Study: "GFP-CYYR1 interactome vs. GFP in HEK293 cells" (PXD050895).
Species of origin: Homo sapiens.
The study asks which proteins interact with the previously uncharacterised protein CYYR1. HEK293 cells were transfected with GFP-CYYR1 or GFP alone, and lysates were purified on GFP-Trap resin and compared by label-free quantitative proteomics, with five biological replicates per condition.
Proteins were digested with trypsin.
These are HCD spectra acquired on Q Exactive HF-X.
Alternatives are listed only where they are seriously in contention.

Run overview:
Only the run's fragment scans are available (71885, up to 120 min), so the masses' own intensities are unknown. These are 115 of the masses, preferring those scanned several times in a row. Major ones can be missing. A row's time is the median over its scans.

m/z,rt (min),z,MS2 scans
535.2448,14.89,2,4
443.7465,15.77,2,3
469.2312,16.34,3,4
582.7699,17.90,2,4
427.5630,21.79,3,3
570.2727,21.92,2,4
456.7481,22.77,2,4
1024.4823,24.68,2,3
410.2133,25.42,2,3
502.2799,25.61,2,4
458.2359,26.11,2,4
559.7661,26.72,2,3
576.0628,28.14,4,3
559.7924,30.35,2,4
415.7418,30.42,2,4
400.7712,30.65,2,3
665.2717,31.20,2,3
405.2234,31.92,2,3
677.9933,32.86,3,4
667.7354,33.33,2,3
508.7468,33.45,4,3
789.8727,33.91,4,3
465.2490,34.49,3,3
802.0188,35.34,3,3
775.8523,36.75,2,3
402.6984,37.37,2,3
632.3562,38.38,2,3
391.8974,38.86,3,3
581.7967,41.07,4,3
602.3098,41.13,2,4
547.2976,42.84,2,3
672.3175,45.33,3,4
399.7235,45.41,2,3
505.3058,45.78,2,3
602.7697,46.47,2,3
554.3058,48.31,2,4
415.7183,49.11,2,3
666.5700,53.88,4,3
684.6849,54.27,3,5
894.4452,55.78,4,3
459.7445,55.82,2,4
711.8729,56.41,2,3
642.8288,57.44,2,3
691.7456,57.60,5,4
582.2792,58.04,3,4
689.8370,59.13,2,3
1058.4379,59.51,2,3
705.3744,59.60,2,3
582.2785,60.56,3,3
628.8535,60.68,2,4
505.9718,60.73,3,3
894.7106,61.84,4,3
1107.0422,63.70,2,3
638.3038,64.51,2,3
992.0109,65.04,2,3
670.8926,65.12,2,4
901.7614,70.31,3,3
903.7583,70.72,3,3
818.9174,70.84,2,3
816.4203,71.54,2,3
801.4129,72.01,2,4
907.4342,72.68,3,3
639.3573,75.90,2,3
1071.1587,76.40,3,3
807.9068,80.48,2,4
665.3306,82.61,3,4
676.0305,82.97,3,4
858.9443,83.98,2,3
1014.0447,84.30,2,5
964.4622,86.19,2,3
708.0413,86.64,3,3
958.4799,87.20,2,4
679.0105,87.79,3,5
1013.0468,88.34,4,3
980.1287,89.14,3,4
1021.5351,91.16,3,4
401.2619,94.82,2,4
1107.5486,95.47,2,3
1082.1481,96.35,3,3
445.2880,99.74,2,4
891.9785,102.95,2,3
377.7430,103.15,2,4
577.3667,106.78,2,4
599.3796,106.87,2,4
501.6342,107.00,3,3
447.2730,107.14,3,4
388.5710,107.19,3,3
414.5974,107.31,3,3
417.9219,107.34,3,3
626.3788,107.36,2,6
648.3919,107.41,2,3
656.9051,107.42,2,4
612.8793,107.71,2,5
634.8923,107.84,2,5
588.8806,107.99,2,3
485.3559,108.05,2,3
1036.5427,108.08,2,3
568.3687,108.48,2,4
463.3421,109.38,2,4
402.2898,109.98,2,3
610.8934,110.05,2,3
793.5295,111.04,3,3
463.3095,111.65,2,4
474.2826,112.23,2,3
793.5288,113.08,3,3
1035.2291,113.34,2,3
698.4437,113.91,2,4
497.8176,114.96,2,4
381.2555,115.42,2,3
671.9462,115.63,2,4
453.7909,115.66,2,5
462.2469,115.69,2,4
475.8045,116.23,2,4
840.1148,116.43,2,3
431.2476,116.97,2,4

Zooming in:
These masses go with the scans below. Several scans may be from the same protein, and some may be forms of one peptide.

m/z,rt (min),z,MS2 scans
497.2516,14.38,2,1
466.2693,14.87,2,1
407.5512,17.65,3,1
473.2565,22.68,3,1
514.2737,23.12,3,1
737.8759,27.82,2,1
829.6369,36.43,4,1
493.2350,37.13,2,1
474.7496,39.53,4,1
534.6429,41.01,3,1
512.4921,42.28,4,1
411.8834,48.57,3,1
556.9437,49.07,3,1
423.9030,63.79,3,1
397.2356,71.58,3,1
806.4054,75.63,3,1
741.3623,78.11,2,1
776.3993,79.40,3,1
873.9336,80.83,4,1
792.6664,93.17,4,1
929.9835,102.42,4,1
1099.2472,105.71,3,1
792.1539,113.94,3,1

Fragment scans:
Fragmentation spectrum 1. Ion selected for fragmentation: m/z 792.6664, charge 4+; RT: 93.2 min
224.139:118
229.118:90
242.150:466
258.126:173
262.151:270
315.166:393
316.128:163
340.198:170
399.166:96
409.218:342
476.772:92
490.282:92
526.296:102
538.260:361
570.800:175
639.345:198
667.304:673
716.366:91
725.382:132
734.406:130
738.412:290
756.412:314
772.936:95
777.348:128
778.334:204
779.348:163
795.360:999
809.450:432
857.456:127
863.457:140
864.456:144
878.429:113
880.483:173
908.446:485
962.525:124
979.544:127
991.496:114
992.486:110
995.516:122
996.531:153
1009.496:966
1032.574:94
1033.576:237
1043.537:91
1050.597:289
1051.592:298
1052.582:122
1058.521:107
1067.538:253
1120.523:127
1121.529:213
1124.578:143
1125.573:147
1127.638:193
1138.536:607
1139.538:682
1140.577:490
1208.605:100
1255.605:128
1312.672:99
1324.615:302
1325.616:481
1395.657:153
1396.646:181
Matched peaks:
409.218,y3 +YAR
756.412,y6 +PHL
857.456,y7 +T
1043.537,y8 +W
1140.577,y9 +P
570.800,y9++
1255.605,y10 +D
315.166,b3 +SNL
725.382,y12-H2O++
Ranking:
* SNLMVATGDLAIRFPNLVDPWTPHLYAR, 0.90
Another precursor seems to contribute: QLPNKAVEVAWETLQEEFSR/3 at m/z 792.07, with b2 242.150, y2 262.151, y4 538.260, y5 667.304, y6 795.360, b8 880.483, y7 908.446, y8 1009.496, y9 1138.536, y10 1324.615, y11 1395.657

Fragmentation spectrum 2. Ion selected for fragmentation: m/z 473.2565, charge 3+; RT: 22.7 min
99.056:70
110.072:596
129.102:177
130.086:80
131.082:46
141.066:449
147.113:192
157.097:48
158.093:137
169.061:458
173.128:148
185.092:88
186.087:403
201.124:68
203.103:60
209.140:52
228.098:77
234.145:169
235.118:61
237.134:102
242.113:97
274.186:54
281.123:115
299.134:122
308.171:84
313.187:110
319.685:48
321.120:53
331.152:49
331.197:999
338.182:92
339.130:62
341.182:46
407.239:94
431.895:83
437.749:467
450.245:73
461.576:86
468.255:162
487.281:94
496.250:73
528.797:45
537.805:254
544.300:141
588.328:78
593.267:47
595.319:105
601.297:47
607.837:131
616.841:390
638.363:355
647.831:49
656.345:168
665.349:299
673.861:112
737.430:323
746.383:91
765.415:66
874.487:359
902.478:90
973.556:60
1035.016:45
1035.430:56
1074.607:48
Matched peaks:
147.113,y1 +K
234.145,y2 +S
331.197,y3 +P
468.255,y4 +H
638.363,y6 +GI
319.685,y6++
737.430,y7 +V
874.487,y8 +H
437.749,y8++
973.556,y9 +V
487.281,y9++
1074.607,y10 +T
537.805,y10++
588.328,y11++ +T
616.841,y12++ +G
673.861,y13++ +N
186.087,b2 +AN
129.102,y1-H2O
130.086,y1-NH3
313.187,y3-H2O
157.097,y3-H2O++
450.245,y4-H2O
528.797,y10-H2O++
607.837,y12-H2O++
665.349,y13-NH3++
169.061,b2-NH3
158.093,a2
173.128,TV-CO internal
185.092,PS internal
201.124,TV internal
203.103,TT internal
209.140,VH-CO internal
235.118,HP internal
237.134,VH internal
308.171,GIH internal
338.182,TVH internal
407.239,HVGI internal
110.072,immonium H
Ranking:
* ANGTTVHVGIHPSK, 0.99

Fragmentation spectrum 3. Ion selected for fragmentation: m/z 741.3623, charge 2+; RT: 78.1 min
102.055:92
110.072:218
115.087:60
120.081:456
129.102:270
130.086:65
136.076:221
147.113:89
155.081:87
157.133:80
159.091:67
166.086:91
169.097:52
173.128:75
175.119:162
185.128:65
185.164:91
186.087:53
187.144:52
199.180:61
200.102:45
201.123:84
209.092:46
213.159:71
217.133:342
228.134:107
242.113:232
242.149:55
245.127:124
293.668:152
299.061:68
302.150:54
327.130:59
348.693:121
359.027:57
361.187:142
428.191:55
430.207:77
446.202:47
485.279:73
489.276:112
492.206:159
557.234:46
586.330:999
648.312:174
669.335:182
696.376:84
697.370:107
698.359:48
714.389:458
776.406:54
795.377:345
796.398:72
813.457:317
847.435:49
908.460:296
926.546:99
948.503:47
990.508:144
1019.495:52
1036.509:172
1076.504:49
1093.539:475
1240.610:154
Matched peaks:
175.119,y1 +R
908.460,y7
1036.509,y8 +Q
242.149,b2 +LQ
446.202,b4 +TC
1019.495,y8-NH3
428.191,b4-H2O
557.234,b5-NH3
136.076,immonium Y
Ranking:
* LQTCQQNSQIYR, 0.60

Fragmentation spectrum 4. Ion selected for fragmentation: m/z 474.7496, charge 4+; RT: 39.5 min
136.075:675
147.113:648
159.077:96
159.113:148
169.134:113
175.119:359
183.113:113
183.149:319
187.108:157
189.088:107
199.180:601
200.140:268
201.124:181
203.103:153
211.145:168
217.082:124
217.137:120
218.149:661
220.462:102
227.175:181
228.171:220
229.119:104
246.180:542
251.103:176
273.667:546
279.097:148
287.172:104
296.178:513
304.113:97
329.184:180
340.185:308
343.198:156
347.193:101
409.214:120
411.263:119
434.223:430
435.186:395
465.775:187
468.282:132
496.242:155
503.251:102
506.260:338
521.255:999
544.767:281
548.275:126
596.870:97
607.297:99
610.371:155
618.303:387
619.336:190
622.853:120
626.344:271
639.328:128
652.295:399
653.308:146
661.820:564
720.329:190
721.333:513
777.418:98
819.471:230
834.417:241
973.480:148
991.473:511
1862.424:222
Matched peaks:
147.113,y1 +K
218.149,y2 +A
347.193,y3 +E
434.223,y4 +S
521.255,y5 +S
652.295,y6 +M
991.473,y9 +PLE
496.242,y9++
639.328,y12++ +SAK
228.171,b2 +VK
343.198,b3 +D
506.260,b4 +Y
619.336,b5 +I
777.418,b7 +SA
622.853,b11++
200.140,y2-H2O
201.124,y2-NH3
329.184,y3-H2O
503.251,y5-H2O
973.480,y9-H2O
211.145,b2-NH3
287.172,SAK internal
304.113,SSE internal
340.185,PLE internal
468.282,KPLE internal
136.075,immonium Y
Ranking:
* VKDYISAKPLEMSSEAK, 0.99

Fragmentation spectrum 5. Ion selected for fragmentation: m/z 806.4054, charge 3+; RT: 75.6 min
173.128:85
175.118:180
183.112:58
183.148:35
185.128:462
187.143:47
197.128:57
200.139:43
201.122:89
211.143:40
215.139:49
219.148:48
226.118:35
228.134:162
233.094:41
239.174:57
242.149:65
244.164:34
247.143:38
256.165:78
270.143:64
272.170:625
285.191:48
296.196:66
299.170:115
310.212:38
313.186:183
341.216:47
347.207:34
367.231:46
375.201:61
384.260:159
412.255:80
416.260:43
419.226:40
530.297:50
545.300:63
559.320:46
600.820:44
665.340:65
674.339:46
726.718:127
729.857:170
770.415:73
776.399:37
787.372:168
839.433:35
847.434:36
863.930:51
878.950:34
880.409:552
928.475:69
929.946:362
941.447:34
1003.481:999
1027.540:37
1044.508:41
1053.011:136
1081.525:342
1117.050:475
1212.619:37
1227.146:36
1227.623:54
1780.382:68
Matched peaks:
175.118,y1 +R
416.260,y3 +LQ
545.300,y4 +E
674.339,y5 +E
600.820,y9++
665.340,y10++ +E
729.857,y11++ +E
787.372,y12++ +D
880.409,y13++ +W
929.946,y14++ +V
1003.481,y15++ +F
1053.011,y16++ +V
1081.525,y17++ +G
1117.050,y18++ +A
185.128,b2 +AL
256.165,b3 +A
313.186,b4 +G
412.255,b5 +V
559.320,b6 +F
1044.508,y16-NH3++
863.930,b15-NH3++
285.191,a4
384.260,a5
219.148,VF-CO internal
228.134,AGV internal
242.149,IQ internal
247.143,VF internal
341.216,LAGV internal
375.201,AGVF internal
Ranking:
* ALAGVFVWDEERIQEEELQR, 0.99

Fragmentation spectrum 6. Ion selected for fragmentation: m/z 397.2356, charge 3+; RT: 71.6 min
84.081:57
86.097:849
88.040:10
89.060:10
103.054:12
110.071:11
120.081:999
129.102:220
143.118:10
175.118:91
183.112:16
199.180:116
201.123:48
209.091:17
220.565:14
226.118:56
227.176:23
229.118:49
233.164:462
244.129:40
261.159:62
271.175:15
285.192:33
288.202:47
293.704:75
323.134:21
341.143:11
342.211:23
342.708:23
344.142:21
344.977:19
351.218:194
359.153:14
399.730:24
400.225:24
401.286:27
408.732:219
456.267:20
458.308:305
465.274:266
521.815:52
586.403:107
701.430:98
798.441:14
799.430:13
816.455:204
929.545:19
Matched peaks:
175.118,y1 +R
288.202,y2 +L
701.430,y6
351.218,y6++
929.545,y8 +EV
465.274,y8++
521.815,y9++ +L
261.159,b2 +FL
271.175,y2-NH3
342.211,y6-H2O++
342.708,y6-NH3++
456.267,y8-H2O++
233.164,a2
201.123,EV-CO internal
229.118,EV internal
86.097,immonium L/I
120.081,immonium F
Ranking:
* FLEVAQITLR, 0.95

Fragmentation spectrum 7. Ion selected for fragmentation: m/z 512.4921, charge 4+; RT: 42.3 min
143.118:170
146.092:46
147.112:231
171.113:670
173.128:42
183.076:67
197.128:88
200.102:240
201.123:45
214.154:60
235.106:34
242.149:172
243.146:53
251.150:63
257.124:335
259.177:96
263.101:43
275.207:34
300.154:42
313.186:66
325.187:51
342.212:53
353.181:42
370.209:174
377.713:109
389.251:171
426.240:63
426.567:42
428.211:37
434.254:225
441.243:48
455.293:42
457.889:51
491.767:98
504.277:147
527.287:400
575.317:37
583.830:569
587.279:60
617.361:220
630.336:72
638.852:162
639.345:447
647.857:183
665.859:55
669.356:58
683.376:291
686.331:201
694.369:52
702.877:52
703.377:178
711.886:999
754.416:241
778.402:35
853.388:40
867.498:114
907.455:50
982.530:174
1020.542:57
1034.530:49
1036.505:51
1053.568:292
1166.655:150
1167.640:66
Matched peaks:
147.112,y1 +K
1036.505,y9
587.279,y10++ +H
686.331,y12++ +PT
457.889,y12+++
263.101,b2 +FD
235.106,a2
Ranking:
* FDENGLPTHDMEGKELSK, 0.90
Another precursor seems to contribute: LGAQLADLHLDNKK/3 at m/z 512.62, with b2 171.113, b3 242.149, y2 275.207, b4 370.209, y3 389.251, y4 504.277, y5 617.361, b7 669.356, y6 754.416, y7 867.498, y8 982.530, y9 1053.568, y10 1166.655

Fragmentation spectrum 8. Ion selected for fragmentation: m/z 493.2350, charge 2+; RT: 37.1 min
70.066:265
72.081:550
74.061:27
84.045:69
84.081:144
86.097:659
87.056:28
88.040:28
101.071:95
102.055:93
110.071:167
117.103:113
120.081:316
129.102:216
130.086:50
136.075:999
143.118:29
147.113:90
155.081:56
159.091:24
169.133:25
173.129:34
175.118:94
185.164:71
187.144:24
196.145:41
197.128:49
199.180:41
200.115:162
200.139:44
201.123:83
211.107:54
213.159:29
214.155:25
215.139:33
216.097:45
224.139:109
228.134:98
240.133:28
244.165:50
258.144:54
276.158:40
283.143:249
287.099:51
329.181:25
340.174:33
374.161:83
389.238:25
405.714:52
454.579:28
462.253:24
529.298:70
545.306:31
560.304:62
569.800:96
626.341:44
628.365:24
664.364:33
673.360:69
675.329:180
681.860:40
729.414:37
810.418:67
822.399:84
Matched peaks:
147.113,y1 +K
276.158,y2 +E
389.238,y3 +L
560.304,y5 +GN
675.329,y6 +D
822.399,y7 +F
129.102,y1-H2O
130.086,y1-NH3
258.144,y2-H2O
283.143,a2
200.139,NL-CO internal
228.134,NL internal
287.099,DGN internal
84.045,immonium E-H2O
84.081,immonium K-NH3
86.097,immonium L/I
87.056,immonium N
88.040,immonium D
102.055,immonium E
120.081,immonium F
136.075,immonium Y
Ranking:
* YFDGNLEK, 0.99

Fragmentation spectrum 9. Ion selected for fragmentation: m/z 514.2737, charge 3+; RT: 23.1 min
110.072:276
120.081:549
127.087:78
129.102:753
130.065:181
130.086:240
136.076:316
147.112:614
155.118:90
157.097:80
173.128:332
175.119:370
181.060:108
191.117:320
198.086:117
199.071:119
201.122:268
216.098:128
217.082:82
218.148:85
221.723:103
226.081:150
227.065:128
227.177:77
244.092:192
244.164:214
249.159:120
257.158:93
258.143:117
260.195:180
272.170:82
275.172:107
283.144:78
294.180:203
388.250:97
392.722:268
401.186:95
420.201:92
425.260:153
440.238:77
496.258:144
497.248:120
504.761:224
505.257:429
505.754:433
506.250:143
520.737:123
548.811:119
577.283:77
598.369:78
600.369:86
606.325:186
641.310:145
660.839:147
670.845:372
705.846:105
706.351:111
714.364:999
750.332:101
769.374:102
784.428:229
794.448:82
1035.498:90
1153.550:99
Matched peaks:
147.112,y1 +K
275.172,y2 +Q
388.250,y3 +L
548.811,y9++
606.325,y10++ +D
670.845,y11++ +E
714.364,y12++ +S
201.122,b2 +LS
520.737,b9++
1153.550,b10 +L
577.283,b10++
129.102,y1-H2O
130.086,y1-NH3
257.158,y2-H2O
258.143,y2-NH3
705.846,y12-NH3++
173.128,a2
110.072,immonium H
706.351,y12-NH3++ isotope
Ranking:
* LSEDSSRHQLLQK, 0.99

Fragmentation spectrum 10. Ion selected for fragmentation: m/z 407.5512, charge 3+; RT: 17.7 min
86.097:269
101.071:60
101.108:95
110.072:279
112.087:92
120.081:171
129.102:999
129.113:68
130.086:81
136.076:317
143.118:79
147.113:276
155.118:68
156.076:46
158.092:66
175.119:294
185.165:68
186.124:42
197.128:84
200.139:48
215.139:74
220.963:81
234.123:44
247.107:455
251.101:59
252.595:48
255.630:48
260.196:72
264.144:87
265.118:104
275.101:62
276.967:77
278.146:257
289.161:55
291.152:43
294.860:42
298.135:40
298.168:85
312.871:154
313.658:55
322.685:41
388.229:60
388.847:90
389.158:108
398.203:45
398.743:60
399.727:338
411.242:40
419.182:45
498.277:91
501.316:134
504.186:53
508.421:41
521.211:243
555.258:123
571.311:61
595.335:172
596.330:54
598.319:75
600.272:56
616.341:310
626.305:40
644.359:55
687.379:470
Matched peaks:
175.119,y1 +R
411.242,y3 +HV
498.277,y4 +S
595.335,y5 +P
298.168,y5++
278.146,b4++
626.305,b5 +A
313.658,b5++
158.092,y1-NH3
289.161,y5-H2O++
129.113,a1
598.319,a5
110.072,immonium H
112.087,immonium R-NH3
120.081,immonium F
Ranking:
* RHFNAPSHVR, 0.99

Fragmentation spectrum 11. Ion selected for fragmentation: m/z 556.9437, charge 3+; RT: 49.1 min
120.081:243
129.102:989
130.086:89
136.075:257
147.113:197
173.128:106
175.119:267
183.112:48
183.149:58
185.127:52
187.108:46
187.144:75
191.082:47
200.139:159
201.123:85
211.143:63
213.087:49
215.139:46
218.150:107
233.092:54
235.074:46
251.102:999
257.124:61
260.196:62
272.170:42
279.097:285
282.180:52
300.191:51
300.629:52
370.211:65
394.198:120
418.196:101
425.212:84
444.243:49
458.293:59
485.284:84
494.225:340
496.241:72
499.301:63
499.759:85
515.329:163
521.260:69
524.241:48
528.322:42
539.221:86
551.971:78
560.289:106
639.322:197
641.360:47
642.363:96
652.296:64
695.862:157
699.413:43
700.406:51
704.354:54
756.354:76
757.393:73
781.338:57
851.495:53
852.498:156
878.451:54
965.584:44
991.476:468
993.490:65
Against scan 4, the neutral mass is about 227.16 Da lighter. The peaks in common include that scan's y1, y2, y5, y6, y9, y9++ and y12++. Shifted by that mass: scan 4's b4 to 279.097 (b2 here).
Matched peaks:
147.113,y1 +K
218.150,y2 +A
521.260,y5 +SSE
652.296,y6 +M
781.338,y7 +E
991.476,y9 +PL
496.241,y9++
560.289,y10++ +K
639.322,y12++ +SA
695.862,y13++ +I
279.097,b2 +DY
129.102,y1-H2O
130.086,y1-NH3
200.139,y2-H2O
201.123,y2-NH3
757.393,b7-H2O
251.102,a2
183.149,PL-CO internal
211.143,PL internal
136.075,immonium Y
Ranking:
* DYISAKPLEMSSEAK, 0.99

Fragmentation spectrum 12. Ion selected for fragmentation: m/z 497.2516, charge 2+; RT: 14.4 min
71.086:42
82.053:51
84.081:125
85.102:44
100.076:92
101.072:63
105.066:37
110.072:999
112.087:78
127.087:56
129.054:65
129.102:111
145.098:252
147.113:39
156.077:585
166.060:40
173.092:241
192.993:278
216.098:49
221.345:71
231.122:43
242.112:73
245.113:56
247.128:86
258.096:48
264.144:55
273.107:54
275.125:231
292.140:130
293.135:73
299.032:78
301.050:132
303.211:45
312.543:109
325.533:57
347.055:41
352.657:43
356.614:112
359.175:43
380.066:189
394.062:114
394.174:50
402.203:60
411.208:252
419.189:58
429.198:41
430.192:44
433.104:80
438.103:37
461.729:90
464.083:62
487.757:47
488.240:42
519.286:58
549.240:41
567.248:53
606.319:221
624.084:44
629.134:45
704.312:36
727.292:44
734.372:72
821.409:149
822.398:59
Matched peaks:
147.113,y1 +K
303.211,y2 +R
519.286,y4 +SE
606.319,y5 +S
734.372,y6 +Q
821.409,y7 +S
411.208,y7++
461.729,y8++ +T
173.092,b2 +AT
129.102,y1-H2O
359.175,y6-NH3++
402.203,y7-H2O++
242.112,b3-H2O
145.098,a2
488.240,p-H2O++
84.081,immonium K-NH3
101.072,immonium Q
112.087,immonium R-NH3
Ranking:
* ATSQSSERK, 0.99

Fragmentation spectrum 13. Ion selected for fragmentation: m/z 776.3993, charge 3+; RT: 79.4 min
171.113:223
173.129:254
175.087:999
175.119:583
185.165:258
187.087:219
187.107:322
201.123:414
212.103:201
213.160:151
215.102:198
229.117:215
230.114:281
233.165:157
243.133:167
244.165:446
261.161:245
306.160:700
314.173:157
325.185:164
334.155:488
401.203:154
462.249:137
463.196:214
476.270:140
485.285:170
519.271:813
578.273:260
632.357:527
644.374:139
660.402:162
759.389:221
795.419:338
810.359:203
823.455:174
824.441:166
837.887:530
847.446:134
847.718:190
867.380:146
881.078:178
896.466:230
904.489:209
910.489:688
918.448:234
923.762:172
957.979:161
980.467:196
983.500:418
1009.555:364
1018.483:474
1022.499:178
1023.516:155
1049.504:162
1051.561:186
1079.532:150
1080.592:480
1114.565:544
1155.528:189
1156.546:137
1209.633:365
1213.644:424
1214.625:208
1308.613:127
Matched peaks:
175.119,y1 +R
462.249,y4 +VMG
519.271,y5 +G
632.357,y6 +L
795.419,y7 +Y
896.466,y8 +T
983.500,y9 +S
957.979,y17++
1022.499,y18++ +E
171.113,b2 +GI
Ranking:
* GIIEGERYPVVMSTYLGVMGR, 0.99
Another precursor seems to contribute: AASLEAVSYAIDTLK/2 at m/z 776.42, with b3 230.114, y4 476.270, y7 823.455, y8 910.489, y9 1009.555, y10 1080.592, y11 1209.633

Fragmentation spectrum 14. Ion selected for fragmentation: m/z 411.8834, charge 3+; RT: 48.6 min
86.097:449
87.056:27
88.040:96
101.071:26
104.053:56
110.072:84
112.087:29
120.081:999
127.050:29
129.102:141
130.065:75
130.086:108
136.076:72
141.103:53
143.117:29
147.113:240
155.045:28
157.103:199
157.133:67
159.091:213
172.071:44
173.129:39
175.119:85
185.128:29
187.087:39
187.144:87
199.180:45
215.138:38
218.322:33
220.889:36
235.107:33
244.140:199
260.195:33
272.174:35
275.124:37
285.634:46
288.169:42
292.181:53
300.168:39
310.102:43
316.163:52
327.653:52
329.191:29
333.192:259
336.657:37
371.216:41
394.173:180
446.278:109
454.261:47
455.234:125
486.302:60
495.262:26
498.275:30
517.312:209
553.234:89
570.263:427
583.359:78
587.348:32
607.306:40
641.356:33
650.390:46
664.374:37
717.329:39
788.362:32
Matched peaks:
147.113,y1 +K
333.192,y2 +W
446.278,y3 +L
517.312,y4 +A
664.374,y5 +F
244.140,b2 +RS
455.234,b4 +PN
570.263,b5 +D
285.634,b5++
717.329,b6 +F
788.362,b7 +A
129.102,y1-H2O
130.086,y1-NH3
316.163,y2-NH3
553.234,b5-NH3
157.133,AL-CO internal
185.128,AL internal
272.174,LW-CO internal
300.168,LW internal
86.097,immonium L/I
87.056,immonium N
88.040,immonium D
112.087,immonium R-NH3
120.081,immonium F
159.091,immonium W
Ranking:
* RSPNDFALWK, 0.99

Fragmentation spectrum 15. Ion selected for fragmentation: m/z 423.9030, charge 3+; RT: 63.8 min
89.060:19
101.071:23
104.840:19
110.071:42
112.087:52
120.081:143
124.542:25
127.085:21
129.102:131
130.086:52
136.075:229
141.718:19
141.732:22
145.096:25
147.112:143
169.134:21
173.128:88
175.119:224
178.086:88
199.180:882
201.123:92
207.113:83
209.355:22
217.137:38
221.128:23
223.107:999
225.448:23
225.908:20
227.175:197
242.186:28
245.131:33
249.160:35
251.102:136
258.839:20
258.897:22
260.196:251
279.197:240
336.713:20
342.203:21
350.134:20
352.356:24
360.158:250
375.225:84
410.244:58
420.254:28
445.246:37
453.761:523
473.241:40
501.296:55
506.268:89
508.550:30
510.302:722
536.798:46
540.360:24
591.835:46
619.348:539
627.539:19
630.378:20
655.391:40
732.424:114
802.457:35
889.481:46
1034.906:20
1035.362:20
Matched peaks:
175.119,y1 +R
279.197,y4++ +ILR
336.713,y5++ +D
410.244,y6++ +F
453.761,y7++ +S
510.302,y8++ +I
591.835,y9++ +Y
251.102,b2 +SY
540.360,y4-NH3
655.391,y5-NH3
802.457,y6-NH3
889.481,y7-NH3
445.246,y7-NH3++
501.296,y8-H2O++
223.107,a2
173.128,IS-CO internal
199.180,IL-CO internal
201.123,IS internal
227.175,IL internal
342.203,DIL internal
350.134,SFD internal
112.087,immonium R-NH3
120.081,immonium F
136.075,immonium Y
Ranking:
* SYISFDILRR, 0.99

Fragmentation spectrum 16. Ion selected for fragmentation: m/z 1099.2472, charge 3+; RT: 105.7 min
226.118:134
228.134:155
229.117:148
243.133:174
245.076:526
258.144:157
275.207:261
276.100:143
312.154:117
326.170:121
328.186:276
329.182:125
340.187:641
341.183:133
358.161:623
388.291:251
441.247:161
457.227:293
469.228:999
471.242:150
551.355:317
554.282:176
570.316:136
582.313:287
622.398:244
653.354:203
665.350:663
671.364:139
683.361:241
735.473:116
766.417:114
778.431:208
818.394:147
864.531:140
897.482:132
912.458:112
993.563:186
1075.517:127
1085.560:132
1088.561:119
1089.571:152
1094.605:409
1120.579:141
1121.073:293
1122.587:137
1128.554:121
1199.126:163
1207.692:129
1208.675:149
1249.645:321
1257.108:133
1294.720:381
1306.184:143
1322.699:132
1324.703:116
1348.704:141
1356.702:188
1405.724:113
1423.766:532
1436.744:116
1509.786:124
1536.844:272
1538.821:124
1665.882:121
Matched peaks:
275.207,y2 +KK
388.291,y3 +L
551.355,y4 +Y
622.398,y5 +A
735.473,y6 +L
864.531,y7 +E
993.563,y8 +E
1436.744,y12
328.186,b3 +VLD
457.227,b4 +E
570.316,b5 +L
671.364,b6 +T
766.417,y13-H2O++
653.354,b6-H2O
Ranking:
* VLDELTLTKTDLEM[Oxidation]QIESLNEELAYLKK, 0.90

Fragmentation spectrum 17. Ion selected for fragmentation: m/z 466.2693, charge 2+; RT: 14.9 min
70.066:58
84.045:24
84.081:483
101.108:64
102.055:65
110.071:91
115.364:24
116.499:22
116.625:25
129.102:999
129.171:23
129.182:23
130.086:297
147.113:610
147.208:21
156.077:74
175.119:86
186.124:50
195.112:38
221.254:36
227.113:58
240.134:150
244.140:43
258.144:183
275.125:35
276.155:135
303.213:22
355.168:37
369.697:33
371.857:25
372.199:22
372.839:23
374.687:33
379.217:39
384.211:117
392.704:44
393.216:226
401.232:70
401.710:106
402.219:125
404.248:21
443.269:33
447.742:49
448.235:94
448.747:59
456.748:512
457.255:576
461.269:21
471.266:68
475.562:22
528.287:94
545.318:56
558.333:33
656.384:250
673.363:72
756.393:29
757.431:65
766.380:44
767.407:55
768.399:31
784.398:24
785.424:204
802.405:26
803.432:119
Matched peaks:
147.113,y1 +K
276.155,y2 +E
404.248,y3 +K
461.269,y4 +G
244.140,b2 +SR
372.199,b3 +Q
471.266,b4 +V
528.287,b5 +G
656.384,b6 +K
785.424,b7 +E
393.216,b7++
129.102,y1-H2O
130.086,y1-NH3
258.144,y2-H2O
227.113,b2-NH3
355.168,b3-NH3
768.399,b7-NH3
384.211,b7-H2O++
443.269,a4
757.431,a7
84.045,immonium E-H2O
84.081,immonium K-NH3
101.108,immonium K
102.055,immonium E
Ranking:
* SRQVGKEK, 0.99

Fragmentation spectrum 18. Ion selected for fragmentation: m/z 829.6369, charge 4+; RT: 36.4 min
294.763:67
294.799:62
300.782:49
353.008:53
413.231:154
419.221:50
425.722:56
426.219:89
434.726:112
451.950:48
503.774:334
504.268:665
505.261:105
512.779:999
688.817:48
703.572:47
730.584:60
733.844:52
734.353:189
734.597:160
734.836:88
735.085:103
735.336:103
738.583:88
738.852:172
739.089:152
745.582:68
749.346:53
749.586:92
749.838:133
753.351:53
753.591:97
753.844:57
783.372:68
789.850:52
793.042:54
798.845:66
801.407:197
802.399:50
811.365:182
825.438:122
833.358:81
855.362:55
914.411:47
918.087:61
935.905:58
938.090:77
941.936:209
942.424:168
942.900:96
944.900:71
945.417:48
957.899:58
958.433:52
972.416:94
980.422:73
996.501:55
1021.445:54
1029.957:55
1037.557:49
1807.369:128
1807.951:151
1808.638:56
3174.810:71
Matched peaks: none made
Ranking: no confident match

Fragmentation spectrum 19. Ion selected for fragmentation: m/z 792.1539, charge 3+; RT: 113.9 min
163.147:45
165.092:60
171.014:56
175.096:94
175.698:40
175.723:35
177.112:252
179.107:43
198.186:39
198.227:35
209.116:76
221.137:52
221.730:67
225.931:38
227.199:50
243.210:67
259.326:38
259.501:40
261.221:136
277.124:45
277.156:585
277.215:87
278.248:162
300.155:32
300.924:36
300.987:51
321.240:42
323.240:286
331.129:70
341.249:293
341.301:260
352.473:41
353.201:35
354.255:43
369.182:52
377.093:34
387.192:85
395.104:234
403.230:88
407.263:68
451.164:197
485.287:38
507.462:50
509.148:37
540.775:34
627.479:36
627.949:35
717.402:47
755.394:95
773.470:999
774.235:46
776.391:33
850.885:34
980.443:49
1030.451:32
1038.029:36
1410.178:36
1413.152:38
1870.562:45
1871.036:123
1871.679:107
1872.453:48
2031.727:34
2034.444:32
Matched peaks: none made
Ranking: none found

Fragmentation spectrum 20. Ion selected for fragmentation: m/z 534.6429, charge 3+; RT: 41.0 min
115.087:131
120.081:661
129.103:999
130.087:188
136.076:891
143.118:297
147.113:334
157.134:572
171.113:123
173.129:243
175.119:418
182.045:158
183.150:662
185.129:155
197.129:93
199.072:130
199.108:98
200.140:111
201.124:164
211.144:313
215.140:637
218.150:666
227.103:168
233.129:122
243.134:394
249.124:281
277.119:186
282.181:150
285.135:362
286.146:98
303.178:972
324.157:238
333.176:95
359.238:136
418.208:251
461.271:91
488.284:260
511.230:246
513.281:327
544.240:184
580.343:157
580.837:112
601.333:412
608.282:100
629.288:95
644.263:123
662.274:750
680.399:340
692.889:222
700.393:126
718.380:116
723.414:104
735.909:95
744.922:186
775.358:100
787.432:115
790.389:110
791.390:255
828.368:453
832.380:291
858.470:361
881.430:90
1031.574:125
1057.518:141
Matched peaks:
147.113,y1 +K
218.150,y2 +A
333.176,y3 +D
461.271,y4 +K
1031.574,y9
580.343,y10++ +K
680.399,y12++ +SI
744.922,y13++ +E
243.134,b2 +LE
700.393,b6
692.889,b12++
129.103,y1-H2O
130.087,y1-NH3
200.140,y2-H2O
201.124,y2-NH3
735.909,y13-H2O++
215.140,a2
Ranking:
* LESIKEITNLKDAK, 0.99
Another precursor seems to contribute: FHPEPYGLEDDQR/3 at m/z 534.91, with y1 175.119, b2 285.135, y2 303.178, y3 418.208, b4 511.230, b5 608.282, y5 662.274, y6 775.358, b7 828.368, y7 832.380

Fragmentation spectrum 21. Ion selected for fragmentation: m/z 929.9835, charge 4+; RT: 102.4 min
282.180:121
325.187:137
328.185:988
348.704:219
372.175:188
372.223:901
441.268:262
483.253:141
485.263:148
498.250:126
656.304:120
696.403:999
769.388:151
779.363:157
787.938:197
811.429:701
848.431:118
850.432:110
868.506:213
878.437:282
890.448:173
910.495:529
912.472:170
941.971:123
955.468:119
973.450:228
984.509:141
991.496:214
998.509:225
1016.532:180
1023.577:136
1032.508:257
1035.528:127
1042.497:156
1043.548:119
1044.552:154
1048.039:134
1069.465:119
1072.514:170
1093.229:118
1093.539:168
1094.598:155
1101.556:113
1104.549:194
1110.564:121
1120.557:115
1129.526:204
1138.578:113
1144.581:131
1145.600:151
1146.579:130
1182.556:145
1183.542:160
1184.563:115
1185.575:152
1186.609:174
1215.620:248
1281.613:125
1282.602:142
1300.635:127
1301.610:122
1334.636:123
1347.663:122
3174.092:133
Matched peaks:
372.223,y3 +PQK
696.403,y6 +PVQ
348.704,y6++
811.429,y7 +D
910.495,y8 +V
1023.577,y9 +I
941.971,y17++
998.509,y18++ +I
1048.039,y19++ +V
328.185,b3 +VEV
441.268,b4 +L
1215.620,b11
1347.663,b24++
483.253,y4-NH3
1035.528,b10-NH3
282.180,LPA internal
325.187,PVQ internal
498.250,PALTD internal
Ranking:
* VEVLPALTDNYMYLVIDDETKEAAIVDPVQPQK, 0.90

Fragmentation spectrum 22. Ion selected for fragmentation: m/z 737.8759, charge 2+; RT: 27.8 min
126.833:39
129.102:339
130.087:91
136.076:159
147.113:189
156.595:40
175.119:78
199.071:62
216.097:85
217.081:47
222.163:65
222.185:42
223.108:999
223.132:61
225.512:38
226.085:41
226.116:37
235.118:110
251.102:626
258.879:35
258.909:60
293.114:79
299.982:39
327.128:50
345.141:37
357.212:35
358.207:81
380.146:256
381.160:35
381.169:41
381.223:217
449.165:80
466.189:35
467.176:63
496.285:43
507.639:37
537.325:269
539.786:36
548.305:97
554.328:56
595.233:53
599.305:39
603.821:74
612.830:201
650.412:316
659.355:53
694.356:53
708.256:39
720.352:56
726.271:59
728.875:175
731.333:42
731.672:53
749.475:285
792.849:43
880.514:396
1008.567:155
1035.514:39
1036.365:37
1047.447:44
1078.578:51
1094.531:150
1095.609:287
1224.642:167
Matched peaks:
147.113,y1 +K
381.223,y3 +PH
537.325,y4 +R
650.412,y5 +I
749.475,y6 +V
880.514,y7 +M
1008.567,y8 +Q
1095.609,y9 +S
548.305,y9++
1224.642,y10 +E
612.830,y10++
694.356,y11++ +Y
251.102,b2 +SY
380.146,b3 +E
467.176,b4 +S
595.233,b5 +Q
726.271,b6 +M
1094.531,b9 +VIR
129.102,y1-H2O
130.087,y1-NH3
496.285,y8-NH3++
1078.578,y9-NH3
539.786,y9-NH3++
603.821,y10-H2O++
449.165,b4-H2O
708.256,b6-H2O
223.108,a2
728.875,p-H2O++
199.071,ES-H2O internal
216.097,SQ internal
217.081,ES internal
235.118,PH internal
293.114,YE internal
327.128,ESQ-H2O internal
345.141,ESQ internal
136.076,immonium Y
Ranking:
* SYESQMVIRPHK, 0.99

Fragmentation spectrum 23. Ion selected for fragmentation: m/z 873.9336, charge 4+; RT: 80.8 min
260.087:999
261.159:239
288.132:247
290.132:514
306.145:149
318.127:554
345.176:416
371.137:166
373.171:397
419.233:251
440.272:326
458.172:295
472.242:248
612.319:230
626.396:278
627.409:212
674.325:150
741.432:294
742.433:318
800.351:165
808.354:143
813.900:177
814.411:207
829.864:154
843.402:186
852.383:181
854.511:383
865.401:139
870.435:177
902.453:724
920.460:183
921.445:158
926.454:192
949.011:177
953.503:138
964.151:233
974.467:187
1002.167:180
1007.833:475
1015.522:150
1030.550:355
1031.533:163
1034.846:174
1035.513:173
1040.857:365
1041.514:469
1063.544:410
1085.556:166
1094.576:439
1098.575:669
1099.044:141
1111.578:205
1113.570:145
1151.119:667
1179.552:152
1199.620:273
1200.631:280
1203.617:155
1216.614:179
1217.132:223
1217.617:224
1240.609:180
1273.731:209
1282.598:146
Matched peaks:
440.272,y3 +HRK
612.319,y5 +GD
953.503,y8 +DLL
1111.578,y10 +SA
1240.609,y11 +E
813.900,y15++
870.435,y16++ +L
1217.132,y23++
926.454,y26+++ +QSE
964.151,y27+++ +I
1007.833,y28+++ +M
1040.857,y29+++ +V
260.087,b3 +SGD
373.171,b4 +I
472.242,b5 +V
1094.576,y10-NH3
1179.552,b11-H2O
345.176,a4
Ranking:
* SGDIVMIQSEHTGAIDVLSADLESADLLGDHRK, 0.90

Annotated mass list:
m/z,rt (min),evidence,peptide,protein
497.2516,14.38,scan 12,ATSQSSERK,STARD7
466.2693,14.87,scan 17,SRQVGKEK,RPL26 (or a close relative)
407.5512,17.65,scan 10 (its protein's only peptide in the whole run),RHFNAPSHVR,RPL26L1 (rests on one peptide)
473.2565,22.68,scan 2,ANGTTVHVGIHPSK,RPL26 (or a close relative)
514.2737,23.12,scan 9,LSEDSSRHQLLQK,MIS18A
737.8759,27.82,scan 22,SYESQMVIRPHK,STARD7
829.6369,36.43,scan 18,not assigned,-
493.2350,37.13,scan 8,YFDGNLEK,ARIH1
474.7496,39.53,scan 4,VKDYISAKPLEMSSEAK,STARD7
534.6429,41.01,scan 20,LESIKEITNLKDAK,EEA1
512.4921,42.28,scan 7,FDENGLPTHDMEGKELSK,CARS1
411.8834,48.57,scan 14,RSPNDFALWK,CARS1
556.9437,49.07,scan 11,DYISAKPLEMSSEAK,STARD7
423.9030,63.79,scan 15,SYISFDILRR,CARS1
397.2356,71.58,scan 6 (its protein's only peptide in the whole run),FLEVAQITLR,PROX1 (rests on one peptide)
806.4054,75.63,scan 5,ALAGVFVWDEERIQEEELQR,STARD7
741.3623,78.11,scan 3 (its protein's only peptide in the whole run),LQTCQQNSQIYR (uncertain),"ZSCAN32, if the peptide is right (rests on one peptide)"
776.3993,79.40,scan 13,GIIEGERYPVVMSTYLGVMGR,IPO11
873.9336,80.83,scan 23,SGDIVMIQSEHTGAIDVLSADLESADLLGDHRK,TMED8
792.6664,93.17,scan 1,SNLMVATGDLAIRFPNLVDPWTPHLYAR,NCAPD2
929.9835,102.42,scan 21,VEVLPALTDNYMYLVIDDETKEAAIVDPVQPQK,HAGH
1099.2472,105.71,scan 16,VLDELTLTKTDLEM[Oxidation]QIESLNEELAYLKK,-
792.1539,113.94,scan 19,not assigned,-

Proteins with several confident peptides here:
- Scans 2 and 17: 2 peptides of Large ribosomal subunit protein uL24 (RPL26, P61254). These scans cover residues 90-103 and 125-132 of its 145 residues. Each could also come from a close relative.
- Scans 4, 5, 11, 12 and 22: 5 peptides of StAR-related lipid transfer protein 7, mitochondrial (STARD7, Q9NQZ5). These scans cover residues 78-97, 266-277 and 332-357 of its 370 residues.
- Scans 7, 14 and 15: 3 peptides of Cysteine--tRNA ligase, cytoplasmic (CARS1, P49589). These scans cover residues 70-79, 315-324 and 701-718 of its 748 residues.